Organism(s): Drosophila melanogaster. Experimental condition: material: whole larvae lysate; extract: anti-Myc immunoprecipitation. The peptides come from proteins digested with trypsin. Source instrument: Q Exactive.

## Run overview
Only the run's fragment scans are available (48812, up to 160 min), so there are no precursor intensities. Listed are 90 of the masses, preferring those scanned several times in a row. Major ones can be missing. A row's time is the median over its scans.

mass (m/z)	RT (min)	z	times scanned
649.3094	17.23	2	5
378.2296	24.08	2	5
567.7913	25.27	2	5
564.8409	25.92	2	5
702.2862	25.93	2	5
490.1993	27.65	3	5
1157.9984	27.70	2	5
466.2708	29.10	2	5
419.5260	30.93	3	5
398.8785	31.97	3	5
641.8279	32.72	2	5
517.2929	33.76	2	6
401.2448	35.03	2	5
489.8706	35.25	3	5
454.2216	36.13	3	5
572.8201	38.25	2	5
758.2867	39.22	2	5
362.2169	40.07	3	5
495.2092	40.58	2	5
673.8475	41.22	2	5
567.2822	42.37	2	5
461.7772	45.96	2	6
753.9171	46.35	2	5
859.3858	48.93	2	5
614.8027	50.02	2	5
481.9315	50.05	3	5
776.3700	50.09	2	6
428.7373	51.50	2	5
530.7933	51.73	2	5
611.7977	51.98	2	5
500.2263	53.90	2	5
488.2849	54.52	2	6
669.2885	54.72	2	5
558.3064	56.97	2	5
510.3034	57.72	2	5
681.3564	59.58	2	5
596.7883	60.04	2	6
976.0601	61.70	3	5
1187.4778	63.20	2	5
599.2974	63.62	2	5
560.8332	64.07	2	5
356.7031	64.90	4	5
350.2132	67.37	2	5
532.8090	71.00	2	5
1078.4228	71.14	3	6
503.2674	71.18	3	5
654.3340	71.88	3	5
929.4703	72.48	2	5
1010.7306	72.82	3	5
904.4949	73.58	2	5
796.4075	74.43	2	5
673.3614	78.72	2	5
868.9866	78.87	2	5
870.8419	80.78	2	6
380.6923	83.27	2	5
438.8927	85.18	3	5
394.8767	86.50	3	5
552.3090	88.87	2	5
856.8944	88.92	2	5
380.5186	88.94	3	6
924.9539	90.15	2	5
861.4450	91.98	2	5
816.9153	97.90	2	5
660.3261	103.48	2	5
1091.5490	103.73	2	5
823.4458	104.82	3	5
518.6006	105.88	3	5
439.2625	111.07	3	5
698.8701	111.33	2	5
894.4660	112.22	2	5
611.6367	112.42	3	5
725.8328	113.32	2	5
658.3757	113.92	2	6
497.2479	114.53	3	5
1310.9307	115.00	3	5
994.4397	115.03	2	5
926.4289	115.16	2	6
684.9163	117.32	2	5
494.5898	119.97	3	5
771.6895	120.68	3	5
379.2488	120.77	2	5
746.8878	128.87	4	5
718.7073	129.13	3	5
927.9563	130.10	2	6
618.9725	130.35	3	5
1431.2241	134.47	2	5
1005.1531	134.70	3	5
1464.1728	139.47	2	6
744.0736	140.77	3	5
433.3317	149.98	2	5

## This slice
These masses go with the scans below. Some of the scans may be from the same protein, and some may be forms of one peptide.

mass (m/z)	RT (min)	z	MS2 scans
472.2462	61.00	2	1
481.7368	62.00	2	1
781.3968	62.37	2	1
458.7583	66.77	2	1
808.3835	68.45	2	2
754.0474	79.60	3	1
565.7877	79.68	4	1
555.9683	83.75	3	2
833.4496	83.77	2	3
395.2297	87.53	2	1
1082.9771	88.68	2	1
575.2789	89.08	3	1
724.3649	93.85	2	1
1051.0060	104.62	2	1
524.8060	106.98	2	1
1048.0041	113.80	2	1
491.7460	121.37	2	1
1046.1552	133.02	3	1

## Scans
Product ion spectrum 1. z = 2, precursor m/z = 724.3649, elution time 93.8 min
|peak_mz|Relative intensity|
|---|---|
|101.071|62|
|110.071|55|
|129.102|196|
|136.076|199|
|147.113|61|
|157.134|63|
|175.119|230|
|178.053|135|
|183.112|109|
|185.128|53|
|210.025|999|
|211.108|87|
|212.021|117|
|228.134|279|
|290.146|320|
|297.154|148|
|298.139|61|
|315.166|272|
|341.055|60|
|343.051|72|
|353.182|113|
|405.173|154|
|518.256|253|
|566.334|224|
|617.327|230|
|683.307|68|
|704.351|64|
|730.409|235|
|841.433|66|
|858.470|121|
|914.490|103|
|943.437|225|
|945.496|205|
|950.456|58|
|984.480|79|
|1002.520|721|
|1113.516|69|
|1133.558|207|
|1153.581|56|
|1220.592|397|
Peptide candidates:
  LNSMGSQLVIDDR (near certain, 99%)
Protein: Laminin subunit alpha (LanA, Q00174)
What each peak is: 101.071 = imm(Q), 175.119 = y1, 211.108 = b2-NH3, 228.134 = b2, 290.146 = y2, 297.154 = b3-H2O, 298.139 = b3-NH3, 315.166 = b3, 405.173 = y3, 518.256 = y4, 617.327 = y5, 730.409 = y6, 841.433 = y7-NH3, 858.470 = y7, 945.496 = y8, 1002.520 = y9, 1133.558 = y10, 1220.592 = y11

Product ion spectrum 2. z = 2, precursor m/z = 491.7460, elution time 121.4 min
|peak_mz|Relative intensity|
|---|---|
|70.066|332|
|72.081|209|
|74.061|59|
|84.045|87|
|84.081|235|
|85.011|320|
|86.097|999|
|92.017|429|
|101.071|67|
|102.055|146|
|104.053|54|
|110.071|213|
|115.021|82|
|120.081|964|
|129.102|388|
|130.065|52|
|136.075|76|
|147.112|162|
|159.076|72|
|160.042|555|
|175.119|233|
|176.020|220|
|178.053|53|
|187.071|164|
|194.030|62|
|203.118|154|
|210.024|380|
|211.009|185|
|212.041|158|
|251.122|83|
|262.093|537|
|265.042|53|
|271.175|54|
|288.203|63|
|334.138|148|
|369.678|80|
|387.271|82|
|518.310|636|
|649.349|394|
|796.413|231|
Peptide candidates:
  ADFMMVLR (near certain, 99%)
Protein: Laminin subunit alpha (LanA, Q00174)
What each peak is: 72.081 = imm(V), 86.097 = imm(L/I), 104.053 = imm(M), 120.081 = imm(F), 159.076 = a2, 175.119 = y1, 187.071 = b2, 271.175 = y2-NH3, 288.203 = y2, 334.138 = b3, 387.271 = y3, 518.310 = y4, 649.349 = y5, 796.413 = y6

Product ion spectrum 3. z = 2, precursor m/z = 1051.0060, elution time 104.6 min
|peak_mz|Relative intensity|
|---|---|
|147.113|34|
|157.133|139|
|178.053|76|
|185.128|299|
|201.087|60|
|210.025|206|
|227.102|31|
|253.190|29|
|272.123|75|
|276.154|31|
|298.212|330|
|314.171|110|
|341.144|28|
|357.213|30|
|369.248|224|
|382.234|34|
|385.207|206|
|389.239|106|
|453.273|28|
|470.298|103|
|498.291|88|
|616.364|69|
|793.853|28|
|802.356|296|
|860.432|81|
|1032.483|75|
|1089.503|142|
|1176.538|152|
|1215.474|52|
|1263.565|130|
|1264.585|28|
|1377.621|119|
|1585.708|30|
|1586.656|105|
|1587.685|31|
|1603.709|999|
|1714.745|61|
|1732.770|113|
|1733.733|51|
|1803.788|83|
Peptide candidates:
  ALLAEPENSSGGDEDNILEK (very likely, 90%)
Protein: AT07585p (cg12493, Q9VZ88)
What each peak is: 147.113 = y1, 157.133 = a2, 185.128 = b2, 201.087 = AE internal, 227.102 = EP internal, 276.154 = y2, 298.212 = b3, 314.171 = LAE internal, 341.144 = PEN internal, 369.248 = b4, 389.239 = y3, 470.298 = a5, 498.291 = b5, 616.364 = y5, 793.853 = y15-NH3^2+, 802.356 = y15^2+, 860.432 = y7, 1032.483 = y9, 1089.503 = y10, 1176.538 = y11, 1263.565 = y12, 1377.621 = y13, 1585.708 = y15-H2O, 1603.709 = y15, 1714.745 = y16-H2O, 1803.788 = y17

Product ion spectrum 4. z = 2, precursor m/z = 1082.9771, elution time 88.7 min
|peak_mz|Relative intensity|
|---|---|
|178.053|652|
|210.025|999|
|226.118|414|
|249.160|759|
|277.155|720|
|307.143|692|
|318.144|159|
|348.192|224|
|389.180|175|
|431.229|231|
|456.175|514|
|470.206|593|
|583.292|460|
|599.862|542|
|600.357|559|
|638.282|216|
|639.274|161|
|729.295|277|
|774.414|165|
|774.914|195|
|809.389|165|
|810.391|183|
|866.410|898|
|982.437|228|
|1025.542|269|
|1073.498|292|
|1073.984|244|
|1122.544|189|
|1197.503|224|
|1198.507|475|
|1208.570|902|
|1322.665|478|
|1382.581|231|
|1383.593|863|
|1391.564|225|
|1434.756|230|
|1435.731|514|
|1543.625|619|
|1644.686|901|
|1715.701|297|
Peptide candidates:
  IYATATC(+57.02)GQDTDGPELYC(+57.02)K with an M+2 precursor (very likely, 90%)
  IYATATC(+57.02)GQ(+0.98)DTDGPELYC(+57.02)K with an M+1 precursor (long shot, 10%)
Protein: Laminin subunit alpha (LanA, Q00174)
What each peak is for the leading candidate: 249.160 = a2, 277.155 = b2, 307.143 = y2, 348.192 = b3, 431.229 = b4-H2O, 470.206 = y3, 583.292 = y4, 809.389 = y6, 810.391 = y6 iso1, 866.410 = y7, 1197.503 = y10, 1198.507 = y10 iso1, 1382.581 = y12, 1383.593 = y12 iso1

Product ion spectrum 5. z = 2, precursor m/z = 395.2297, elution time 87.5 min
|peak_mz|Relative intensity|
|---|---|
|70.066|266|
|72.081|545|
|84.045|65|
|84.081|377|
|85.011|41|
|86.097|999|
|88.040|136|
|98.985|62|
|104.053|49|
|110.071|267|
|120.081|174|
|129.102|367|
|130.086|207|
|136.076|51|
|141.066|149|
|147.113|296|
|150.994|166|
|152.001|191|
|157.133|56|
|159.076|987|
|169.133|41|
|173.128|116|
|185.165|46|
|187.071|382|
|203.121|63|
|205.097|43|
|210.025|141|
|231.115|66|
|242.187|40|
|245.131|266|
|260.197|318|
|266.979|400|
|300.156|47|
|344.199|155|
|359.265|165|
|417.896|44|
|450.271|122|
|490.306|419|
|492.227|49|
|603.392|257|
Peptide candidates:
  DALMVLK (near certain, 99%)
Protein: AT07585p (cg12493, Q9VZ88)
What each peak is: 72.081 = imm(V), 84.081 = imm(K-NH3), 86.097 = imm(L/I), 88.040 = a1, 104.053 = imm(M), 129.102 = y1-H2O, 130.086 = y1-NH3, 147.113 = y1, 159.076 = a2, 187.071 = b2, 203.121 = MV-CO internal, 231.115 = MV internal, 242.187 = y2-H2O, 245.131 = LM internal, 260.197 = y2, 300.156 = b3, 344.199 = LMV internal, 359.265 = y3, 490.306 = y4, 603.392 = y5

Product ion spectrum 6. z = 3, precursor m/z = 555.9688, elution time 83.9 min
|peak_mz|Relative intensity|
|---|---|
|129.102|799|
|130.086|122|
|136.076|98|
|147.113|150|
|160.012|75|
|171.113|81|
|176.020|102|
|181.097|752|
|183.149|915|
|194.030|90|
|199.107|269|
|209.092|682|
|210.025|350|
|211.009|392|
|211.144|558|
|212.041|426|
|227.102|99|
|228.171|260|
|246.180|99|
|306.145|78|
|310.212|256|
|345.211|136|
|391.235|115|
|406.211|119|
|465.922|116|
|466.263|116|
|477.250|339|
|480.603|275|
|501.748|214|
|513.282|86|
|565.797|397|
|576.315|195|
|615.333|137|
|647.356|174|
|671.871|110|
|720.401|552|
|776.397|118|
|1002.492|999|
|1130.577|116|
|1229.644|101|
Peptide candidates:
  EPPIVKPEEAVAC(+57.02)VK (near certain, 99%)
Protein: GM14349p (anon-WO0153538.36, Q9VAC1)
What each peak is: 129.102 = y1-H2O, 130.086 = y1-NH3, 147.113 = y1, 171.113 = AV internal, 183.149 = PI-CO internal, 199.107 = a2, 209.092 = b2-H2O, 211.144 = PI internal, 227.102 = b2, 228.171 = y2-H2O, 246.180 = y2, 306.145 = b3-H2O, 310.212 = PIV internal, 406.211 = y3, 477.250 = y4, 480.603 = y13^3+, 501.748 = y9^2+, 565.797 = y10^2+, 576.315 = y5, 615.333 = y11^2+, 647.356 = y6, 671.871 = y12^2+, 720.401 = y13^2+, 776.397 = y7, 1002.492 = y9, 1130.577 = y10, 1229.644 = y11

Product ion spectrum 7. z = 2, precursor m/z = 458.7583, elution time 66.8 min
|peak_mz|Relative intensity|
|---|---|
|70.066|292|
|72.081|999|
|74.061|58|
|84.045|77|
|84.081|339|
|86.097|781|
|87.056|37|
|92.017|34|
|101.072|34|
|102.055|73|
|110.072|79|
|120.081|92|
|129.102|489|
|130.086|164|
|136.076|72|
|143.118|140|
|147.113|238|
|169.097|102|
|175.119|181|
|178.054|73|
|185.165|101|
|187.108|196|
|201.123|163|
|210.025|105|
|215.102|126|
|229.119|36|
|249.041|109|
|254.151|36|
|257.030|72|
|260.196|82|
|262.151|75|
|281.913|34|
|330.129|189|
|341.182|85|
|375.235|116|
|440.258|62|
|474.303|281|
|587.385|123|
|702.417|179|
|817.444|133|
Peptide candidates:
  VDDIVISR (near certain, 99%)
Protein: Laminin subunit alpha (LanA, Q00174)
What each peak is: 72.081 = imm(V), 86.097 = imm(L/I), 175.119 = y1, 187.108 = a2, 201.123 = IS internal, 215.102 = b2, 229.119 = DI internal, 262.151 = y2, 330.129 = b3, 375.235 = y3, 474.303 = y4, 587.385 = y5, 702.417 = y6, 817.444 = y7

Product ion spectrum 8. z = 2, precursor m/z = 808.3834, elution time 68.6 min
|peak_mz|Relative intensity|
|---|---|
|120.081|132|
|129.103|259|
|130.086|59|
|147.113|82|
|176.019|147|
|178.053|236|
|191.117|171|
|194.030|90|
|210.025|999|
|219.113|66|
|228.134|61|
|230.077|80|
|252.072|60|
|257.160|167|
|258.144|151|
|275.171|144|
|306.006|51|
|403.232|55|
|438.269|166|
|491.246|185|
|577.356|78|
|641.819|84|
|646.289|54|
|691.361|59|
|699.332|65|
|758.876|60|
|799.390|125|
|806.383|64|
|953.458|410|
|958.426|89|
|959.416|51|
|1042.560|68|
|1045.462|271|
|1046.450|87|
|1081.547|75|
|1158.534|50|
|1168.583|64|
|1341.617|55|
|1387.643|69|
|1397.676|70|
Peptide candidates:
  AFDNSKFDTVSEQK (near certain, 99%)
Protein: Laminin subunit alpha (LanA, Q00174)
What each peak is: 120.081 = imm(F), 129.103 = y1-H2O, 130.086 = y1-NH3, 147.113 = y1, 191.117 = a2, 219.113 = b2, 257.160 = y2-H2O, 258.144 = y2-NH3, 275.171 = y2, 491.246 = y4, 641.819 = y11^2+, 646.289 = b6-NH3, 691.361 = y6, 699.332 = y12^2+, 806.383 = y7, 953.458 = y8, 1081.547 = y9, 1168.583 = y10

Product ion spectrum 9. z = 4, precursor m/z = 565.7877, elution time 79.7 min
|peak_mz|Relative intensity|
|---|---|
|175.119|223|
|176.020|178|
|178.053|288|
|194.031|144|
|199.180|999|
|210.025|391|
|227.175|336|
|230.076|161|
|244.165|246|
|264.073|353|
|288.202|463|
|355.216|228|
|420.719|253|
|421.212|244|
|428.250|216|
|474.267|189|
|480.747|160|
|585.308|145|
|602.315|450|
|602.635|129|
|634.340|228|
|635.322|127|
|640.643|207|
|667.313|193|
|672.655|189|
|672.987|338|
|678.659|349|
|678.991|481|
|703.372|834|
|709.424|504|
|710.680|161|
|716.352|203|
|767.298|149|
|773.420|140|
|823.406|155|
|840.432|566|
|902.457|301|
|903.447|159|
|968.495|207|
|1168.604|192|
Peptide candidates:
  ILNDGEDHVVTVQHTQGELR (near certain, 99%)
Protein: Laminin subunit alpha (LanA, Q00174)
What each peak is: 175.119 = y1, 199.180 = a2, 227.175 = b2, 230.076 = ND internal, 288.202 = y2, 420.719 = y7^2+, 428.250 = VTVQ internal, 474.267 = y4, 634.340 = y11^2+, 640.643 = y17^3+, 678.659 = y18^3+, 678.991 = y18^3+ iso1, 703.372 = y6, 716.352 = y19^3+, 823.406 = y7-NH3, 840.432 = y7, 968.495 = y8, 1168.604 = y10

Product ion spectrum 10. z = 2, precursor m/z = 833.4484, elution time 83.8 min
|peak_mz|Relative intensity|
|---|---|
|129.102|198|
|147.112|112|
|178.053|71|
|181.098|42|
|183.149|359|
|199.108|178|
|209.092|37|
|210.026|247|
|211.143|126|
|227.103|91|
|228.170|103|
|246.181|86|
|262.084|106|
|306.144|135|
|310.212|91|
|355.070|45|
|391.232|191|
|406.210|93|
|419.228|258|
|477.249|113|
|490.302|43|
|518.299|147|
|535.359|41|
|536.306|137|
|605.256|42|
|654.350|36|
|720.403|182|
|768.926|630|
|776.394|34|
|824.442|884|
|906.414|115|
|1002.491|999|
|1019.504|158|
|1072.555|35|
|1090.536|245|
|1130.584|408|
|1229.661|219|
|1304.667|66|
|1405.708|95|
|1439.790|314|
Same neutral mass as scan 6, at another charge and at about the same time. Recurring here: that scan's y2, y3, y4, y7, y9, y10, y11 and y13^2+.
Peptide candidates:
  EPPIVKPEEAVAC(+57.02)VK (near certain, 99%)
Protein: GM14349p (anon-WO0153538.36, Q9VAC1)
What each peak is: 129.102 = y1-H2O, 147.112 = y1, 183.149 = PI-CO internal, 199.108 = a2, 209.092 = b2-H2O, 211.143 = PI internal, 227.103 = b2, 228.170 = y2-H2O, 246.181 = y2, 306.144 = b3-H2O, 310.212 = PIV internal, 406.210 = y3, 419.228 = b4-H2O, 477.249 = y4, 518.299 = b5-H2O, 535.359 = PPIVK internal, 536.306 = b5, 720.403 = y13^2+, 768.926 = y14^2+, 776.394 = y7, 824.442 = precursor-H2O^2+, 1002.491 = y9, 1072.555 = b10-H2O, 1130.584 = y10, 1229.661 = y11, 1439.790 = y13
Another precursor seems to contribute: TC(+57.02)TTLALTTVDNNDK, charge 2, m/z 833.90; its peaks: 262.084 = b2, 605.256 = y5, 906.414 = y8, 1019.504 = y9, 1090.536 = y10, 1304.667 = y12, 1405.708 = y13

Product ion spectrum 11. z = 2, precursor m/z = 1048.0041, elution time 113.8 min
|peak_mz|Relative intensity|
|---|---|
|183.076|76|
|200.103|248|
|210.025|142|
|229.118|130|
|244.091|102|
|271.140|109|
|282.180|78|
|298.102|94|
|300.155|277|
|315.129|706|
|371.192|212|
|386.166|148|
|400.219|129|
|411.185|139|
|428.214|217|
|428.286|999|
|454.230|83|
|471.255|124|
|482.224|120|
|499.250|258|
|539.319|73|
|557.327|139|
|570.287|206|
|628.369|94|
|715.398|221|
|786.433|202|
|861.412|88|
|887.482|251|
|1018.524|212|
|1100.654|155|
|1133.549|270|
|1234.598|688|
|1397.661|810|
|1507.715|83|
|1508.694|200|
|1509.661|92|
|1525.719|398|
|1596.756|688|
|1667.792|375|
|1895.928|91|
Peptide candidates:
  AQDLAAQYTDMTASAEPAIK (near certain, 99%)
Protein: Laminin subunit alpha (LanA, Q00174)
What each peak is: 183.076 = b2-NH3, 200.103 = b2, 229.118 = DL internal, 244.091 = QD internal, 271.140 = AAQ internal, 282.180 = PAI internal, 298.102 = b3-NH3, 300.155 = DLA internal, 315.129 = b3, 371.192 = DLAA internal, 400.219 = a4, 411.185 = b4-NH3, 428.214 = b4, 428.286 = y4, 471.255 = a5, 482.224 = b5-NH3, 499.250 = b5, 539.319 = y5-H2O, 557.327 = y5, 570.287 = b6, 628.369 = y6, 715.398 = y7, 786.433 = y8, 861.412 = b8, 887.482 = y9, 1018.524 = y10, 1133.549 = y11, 1234.598 = y12, 1397.661 = y13, 1507.715 = y14-H2O, 1508.694 = y14-NH3, 1525.719 = y14, 1596.756 = y15, 1667.792 = y16

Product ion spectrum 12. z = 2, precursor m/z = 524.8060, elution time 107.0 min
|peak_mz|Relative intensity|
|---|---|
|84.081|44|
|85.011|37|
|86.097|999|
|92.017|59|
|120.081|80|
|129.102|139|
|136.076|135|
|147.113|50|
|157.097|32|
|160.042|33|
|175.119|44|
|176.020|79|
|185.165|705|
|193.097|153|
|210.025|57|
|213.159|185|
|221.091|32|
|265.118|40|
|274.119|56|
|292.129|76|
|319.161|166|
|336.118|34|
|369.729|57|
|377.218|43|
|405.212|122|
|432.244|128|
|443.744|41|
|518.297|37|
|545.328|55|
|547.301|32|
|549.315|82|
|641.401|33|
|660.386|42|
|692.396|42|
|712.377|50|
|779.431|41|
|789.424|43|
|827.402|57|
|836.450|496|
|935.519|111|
Peptide candidates:
  IVGSFLIGDK (near certain, 99%)
Protein: GM14349p (anon-WO0153538.36, Q9VAC1)
What each peak is: 84.081 = imm(K-NH3), 86.097 = imm(L/I), 120.081 = imm(F), 129.102 = y1-H2O, 147.113 = y1, 157.097 = VG internal, 185.165 = a2, 213.159 = b2, 274.119 = GSF-H2O internal, 292.129 = GSF internal, 319.161 = y3, 405.212 = GSFL internal, 432.244 = y4, 545.328 = y5, 692.396 = y6, 779.431 = y7, 836.450 = y8, 935.519 = y9

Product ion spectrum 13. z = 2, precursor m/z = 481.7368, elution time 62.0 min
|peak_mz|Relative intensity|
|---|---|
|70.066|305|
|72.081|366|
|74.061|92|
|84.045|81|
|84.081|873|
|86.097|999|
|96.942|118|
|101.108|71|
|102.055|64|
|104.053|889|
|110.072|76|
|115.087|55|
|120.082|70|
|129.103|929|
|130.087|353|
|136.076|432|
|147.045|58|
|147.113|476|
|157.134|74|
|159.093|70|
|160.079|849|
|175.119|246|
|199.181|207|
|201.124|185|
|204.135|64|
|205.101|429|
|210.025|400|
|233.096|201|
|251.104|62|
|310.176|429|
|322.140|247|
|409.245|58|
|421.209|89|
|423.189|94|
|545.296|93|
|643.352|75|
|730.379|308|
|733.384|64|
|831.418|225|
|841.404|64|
Peptide candidates:
  MTSYAVYK (near certain, 99%)
Protein: AT07585p (cg12493, Q9VZ88)
What each peak is: 72.081 = imm(V), 74.061 = imm(T), 84.081 = imm(K-NH3), 101.108 = imm(K), 104.053 = imm(M), 129.103 = y1-H2O, 130.087 = y1-NH3, 136.076 = imm(Y), 147.113 = y1, 205.101 = a2, 233.096 = b2, 310.176 = y2, 322.140 = SYA internal, 409.245 = y3, 421.209 = SYAV internal, 423.189 = TSYA internal, 643.352 = y5, 730.379 = y6, 831.418 = y7

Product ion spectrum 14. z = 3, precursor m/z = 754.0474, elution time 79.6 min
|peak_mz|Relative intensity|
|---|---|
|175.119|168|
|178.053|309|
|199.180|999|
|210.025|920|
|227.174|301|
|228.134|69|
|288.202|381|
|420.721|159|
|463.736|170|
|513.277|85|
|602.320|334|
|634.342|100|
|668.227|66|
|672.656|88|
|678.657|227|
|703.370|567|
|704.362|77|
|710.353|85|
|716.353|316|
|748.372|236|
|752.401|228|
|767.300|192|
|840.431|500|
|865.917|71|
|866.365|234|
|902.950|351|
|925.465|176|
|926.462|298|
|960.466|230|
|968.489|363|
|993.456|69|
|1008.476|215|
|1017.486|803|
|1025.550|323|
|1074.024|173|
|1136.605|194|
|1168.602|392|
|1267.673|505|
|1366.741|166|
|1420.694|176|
The same neutral mass as scan 9, at another charge and at about the same time. Shared peaks include scan 9's y6, y7, y7^2+, y8, y10, y11^2+, y18^3+ and y19^3+.
Peptide candidates:
  ILNDGEDHVVTVQHTQGELR (near certain, 99%)
Protein: Laminin subunit alpha (LanA, Q00174)
What each peak is: 175.119 = y1, 199.180 = a2, 227.174 = b2, 228.134 = LN internal, 288.202 = y2, 420.721 = y7^2+, 602.320 = y5, 634.342 = y11^2+, 678.657 = y18^3+, 703.370 = y6, 716.353 = y19^3+, 748.372 = precursor-NH3^3+, 752.401 = y13^2+, 840.431 = y7, 865.917 = y15-NH3^2+, 902.950 = y16^2+, 960.466 = y17^2+, 968.489 = y8, 993.456 = b9, 1008.476 = y18-H2O^2+, 1017.486 = y18^2+, 1074.024 = y19^2+, 1168.602 = y10, 1267.673 = y11, 1366.741 = y12, 1420.694 = b13

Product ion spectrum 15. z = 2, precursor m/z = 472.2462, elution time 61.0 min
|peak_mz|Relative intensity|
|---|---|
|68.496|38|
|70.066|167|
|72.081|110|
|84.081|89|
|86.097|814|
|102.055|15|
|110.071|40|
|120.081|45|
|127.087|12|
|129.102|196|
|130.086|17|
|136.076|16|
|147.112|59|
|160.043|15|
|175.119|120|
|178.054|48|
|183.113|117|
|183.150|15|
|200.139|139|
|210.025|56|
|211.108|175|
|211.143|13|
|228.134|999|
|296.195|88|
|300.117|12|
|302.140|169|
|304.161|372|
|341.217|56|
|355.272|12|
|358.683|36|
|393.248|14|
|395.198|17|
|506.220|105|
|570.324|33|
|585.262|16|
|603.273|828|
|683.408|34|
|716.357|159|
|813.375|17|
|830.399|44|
Peptide candidates:
  LNLPSDER (near certain, 99%)
Protein: Laminin subunit alpha (LanA, Q00174)
What each peak is: 70.066 = imm(P), 86.097 = imm(L/I), 102.055 = imm(E), 175.119 = y1, 183.150 = LP-CO internal, 200.139 = a2, 211.108 = b2-NH3, 211.143 = LP internal, 228.134 = b2, 300.117 = PSD internal, 302.140 = y5^2+, 304.161 = y2, 341.217 = b3, 358.683 = y6^2+, 506.220 = y4, 585.262 = y5-H2O, 603.273 = y5, 716.357 = y6, 813.375 = y7-NH3, 830.399 = y7

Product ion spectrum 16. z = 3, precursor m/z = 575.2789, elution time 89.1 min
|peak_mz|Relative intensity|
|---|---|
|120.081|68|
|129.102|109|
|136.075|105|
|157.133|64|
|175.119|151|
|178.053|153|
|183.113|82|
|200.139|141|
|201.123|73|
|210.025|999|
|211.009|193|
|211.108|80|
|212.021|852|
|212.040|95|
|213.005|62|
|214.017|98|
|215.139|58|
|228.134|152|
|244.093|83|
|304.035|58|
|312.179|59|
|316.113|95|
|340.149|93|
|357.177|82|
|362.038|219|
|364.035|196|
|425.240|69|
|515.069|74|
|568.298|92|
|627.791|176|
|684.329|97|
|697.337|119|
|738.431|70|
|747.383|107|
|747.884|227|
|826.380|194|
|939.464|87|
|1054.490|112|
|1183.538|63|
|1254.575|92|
Peptide candidates:
  LNELAEDIEEQQHR (near certain, 99%)
Protein: Laminin subunit alpha (LanA, Q00174)
What each peak is: 175.119 = y1, 200.139 = a2, 211.108 = b2-NH3, 228.134 = b2, 312.179 = y2, 316.113 = AED internal, 340.149 = b3-NH3, 357.177 = b3, 568.298 = y4, 627.791 = y10^2+, 684.329 = y11^2+, 697.337 = y5, 826.380 = y6, 939.464 = y7, 1054.490 = y8, 1183.538 = y9, 1254.575 = y10

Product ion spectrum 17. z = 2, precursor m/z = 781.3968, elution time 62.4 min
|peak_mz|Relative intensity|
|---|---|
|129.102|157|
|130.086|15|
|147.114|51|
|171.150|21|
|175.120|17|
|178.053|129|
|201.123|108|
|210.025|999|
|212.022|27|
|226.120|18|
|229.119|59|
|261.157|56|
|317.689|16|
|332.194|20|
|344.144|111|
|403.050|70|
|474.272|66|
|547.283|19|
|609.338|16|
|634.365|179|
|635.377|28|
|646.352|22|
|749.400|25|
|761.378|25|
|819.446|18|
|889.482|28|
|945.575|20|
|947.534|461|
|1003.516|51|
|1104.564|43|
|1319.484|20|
Peptide candidates:
  DLDLTNKDVSQANK with an M+1 precursor (near certain, 99%)
Protein: Laminin subunit alpha (LanA, Q00174)
What each peak is: 129.102 = y1-H2O, 130.086 = y1-NH3, 147.114 = y1, 201.123 = a2, 229.119 = b2, 261.157 = y2, 332.194 = y3, 344.144 = b3, 547.283 = y5, 609.338 = y11^2+, 646.352 = y6, 761.378 = y7, 889.482 = y8, 1003.516 = y9, 1104.564 = y10

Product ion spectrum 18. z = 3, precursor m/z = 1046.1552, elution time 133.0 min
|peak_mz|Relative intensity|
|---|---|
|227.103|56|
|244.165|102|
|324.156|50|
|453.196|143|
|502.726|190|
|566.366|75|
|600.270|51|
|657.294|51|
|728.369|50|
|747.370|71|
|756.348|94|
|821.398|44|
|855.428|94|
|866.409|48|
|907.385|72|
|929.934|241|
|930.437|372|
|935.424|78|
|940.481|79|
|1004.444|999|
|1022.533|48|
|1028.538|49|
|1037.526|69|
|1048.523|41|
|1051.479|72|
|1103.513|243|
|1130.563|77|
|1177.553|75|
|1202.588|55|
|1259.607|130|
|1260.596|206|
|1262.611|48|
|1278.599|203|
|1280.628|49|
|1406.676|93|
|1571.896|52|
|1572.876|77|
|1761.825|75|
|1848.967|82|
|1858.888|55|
Peptide candidates:
  NIKFDAMDLETPPEEFGVVPC(+57.02)SEQVER (very likely, 90%)
Protein: Laminin subunit alpha (LanA, Q00174)
What each peak is: 227.103 = PE internal, 324.156 = PPE internal, 453.196 = PPEE internal, 502.726 = y8^2+, 600.270 = PPEEF internal, 747.370 = y6, 907.385 = y7, 929.934 = y16^2+, 930.437 = b16-H2O^2+, 935.424 = b8, 1004.444 = y8, 1048.523 = b9, 1103.513 = y9, 1177.553 = b10, 1202.588 = y10, 1259.607 = y11, 1260.596 = b11-H2O, 1278.599 = b11, 1406.676 = y12, 1761.825 = y15, 1858.888 = y16

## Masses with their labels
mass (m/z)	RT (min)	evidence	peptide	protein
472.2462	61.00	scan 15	LNLPSDER	LanA
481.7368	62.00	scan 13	MTSYAVYK	AT07585p (Q9VZ88)
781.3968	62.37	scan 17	DLDLTNKDVSQANK with an M+1 precursor	LanA
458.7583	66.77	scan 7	VDDIVISR	LanA
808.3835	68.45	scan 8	AFDNSKFDTVSEQK	LanA
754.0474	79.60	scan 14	ILNDGEDHVVTVQHTQGELR	LanA
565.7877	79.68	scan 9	ILNDGEDHVVTVQHTQGELR	LanA
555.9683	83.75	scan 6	EPPIVKPEEAVAC(+57.02)VK	GM14349p (Q9VAC1)
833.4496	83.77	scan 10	EPPIVKPEEAVAC(+57.02)VK	GM14349p (Q9VAC1)
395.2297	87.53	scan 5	DALMVLK	AT07585p (Q9VZ88)
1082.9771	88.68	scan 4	IYATATC(+57.02)GQDTDGPELYC(+57.02)K with an M+2 precursor	LanA
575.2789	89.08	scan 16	LNELAEDIEEQQHR	LanA
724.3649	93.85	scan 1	LNSMGSQLVIDDR	LanA
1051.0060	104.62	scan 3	ALLAEPENSSGGDEDNILEK	AT07585p (Q9VZ88)
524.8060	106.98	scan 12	IVGSFLIGDK	GM14349p (Q9VAC1)
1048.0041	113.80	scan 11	AQDLAAQYTDMTASAEPAIK	LanA
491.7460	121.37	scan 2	ADFMMVLR	LanA
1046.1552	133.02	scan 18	NIKFDAMDLETPPEEFGVVPC(+57.02)SEQVER	LanA

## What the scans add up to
- Scans 1, 2, 4, 7, 8, 9, 11, 14, 15, 16, 17 and 18: 11 peptides of Laminin subunit alpha (LanA, Q00174). These scans cover residues 37-55, 1723-1730, 2345-2358, 2435-2454, 2604-2617, 2629-2642, 2976-2983, 3115-3147, 3325-3332 and 3508-3534 of its 3712 residues.
- Scans 3, 5 and 13: 3 peptides of AT07585p (cg12493, Q9VZ88). These scans cover residues 96-102 and 162-189 of its 296 residues.
- Scans 6, 10 and 12: 2 peptides of GM14349p (anon-WO0153538.36, Q9VAC1). These scans cover residues 45-59 and 305-314 of its 477 residues.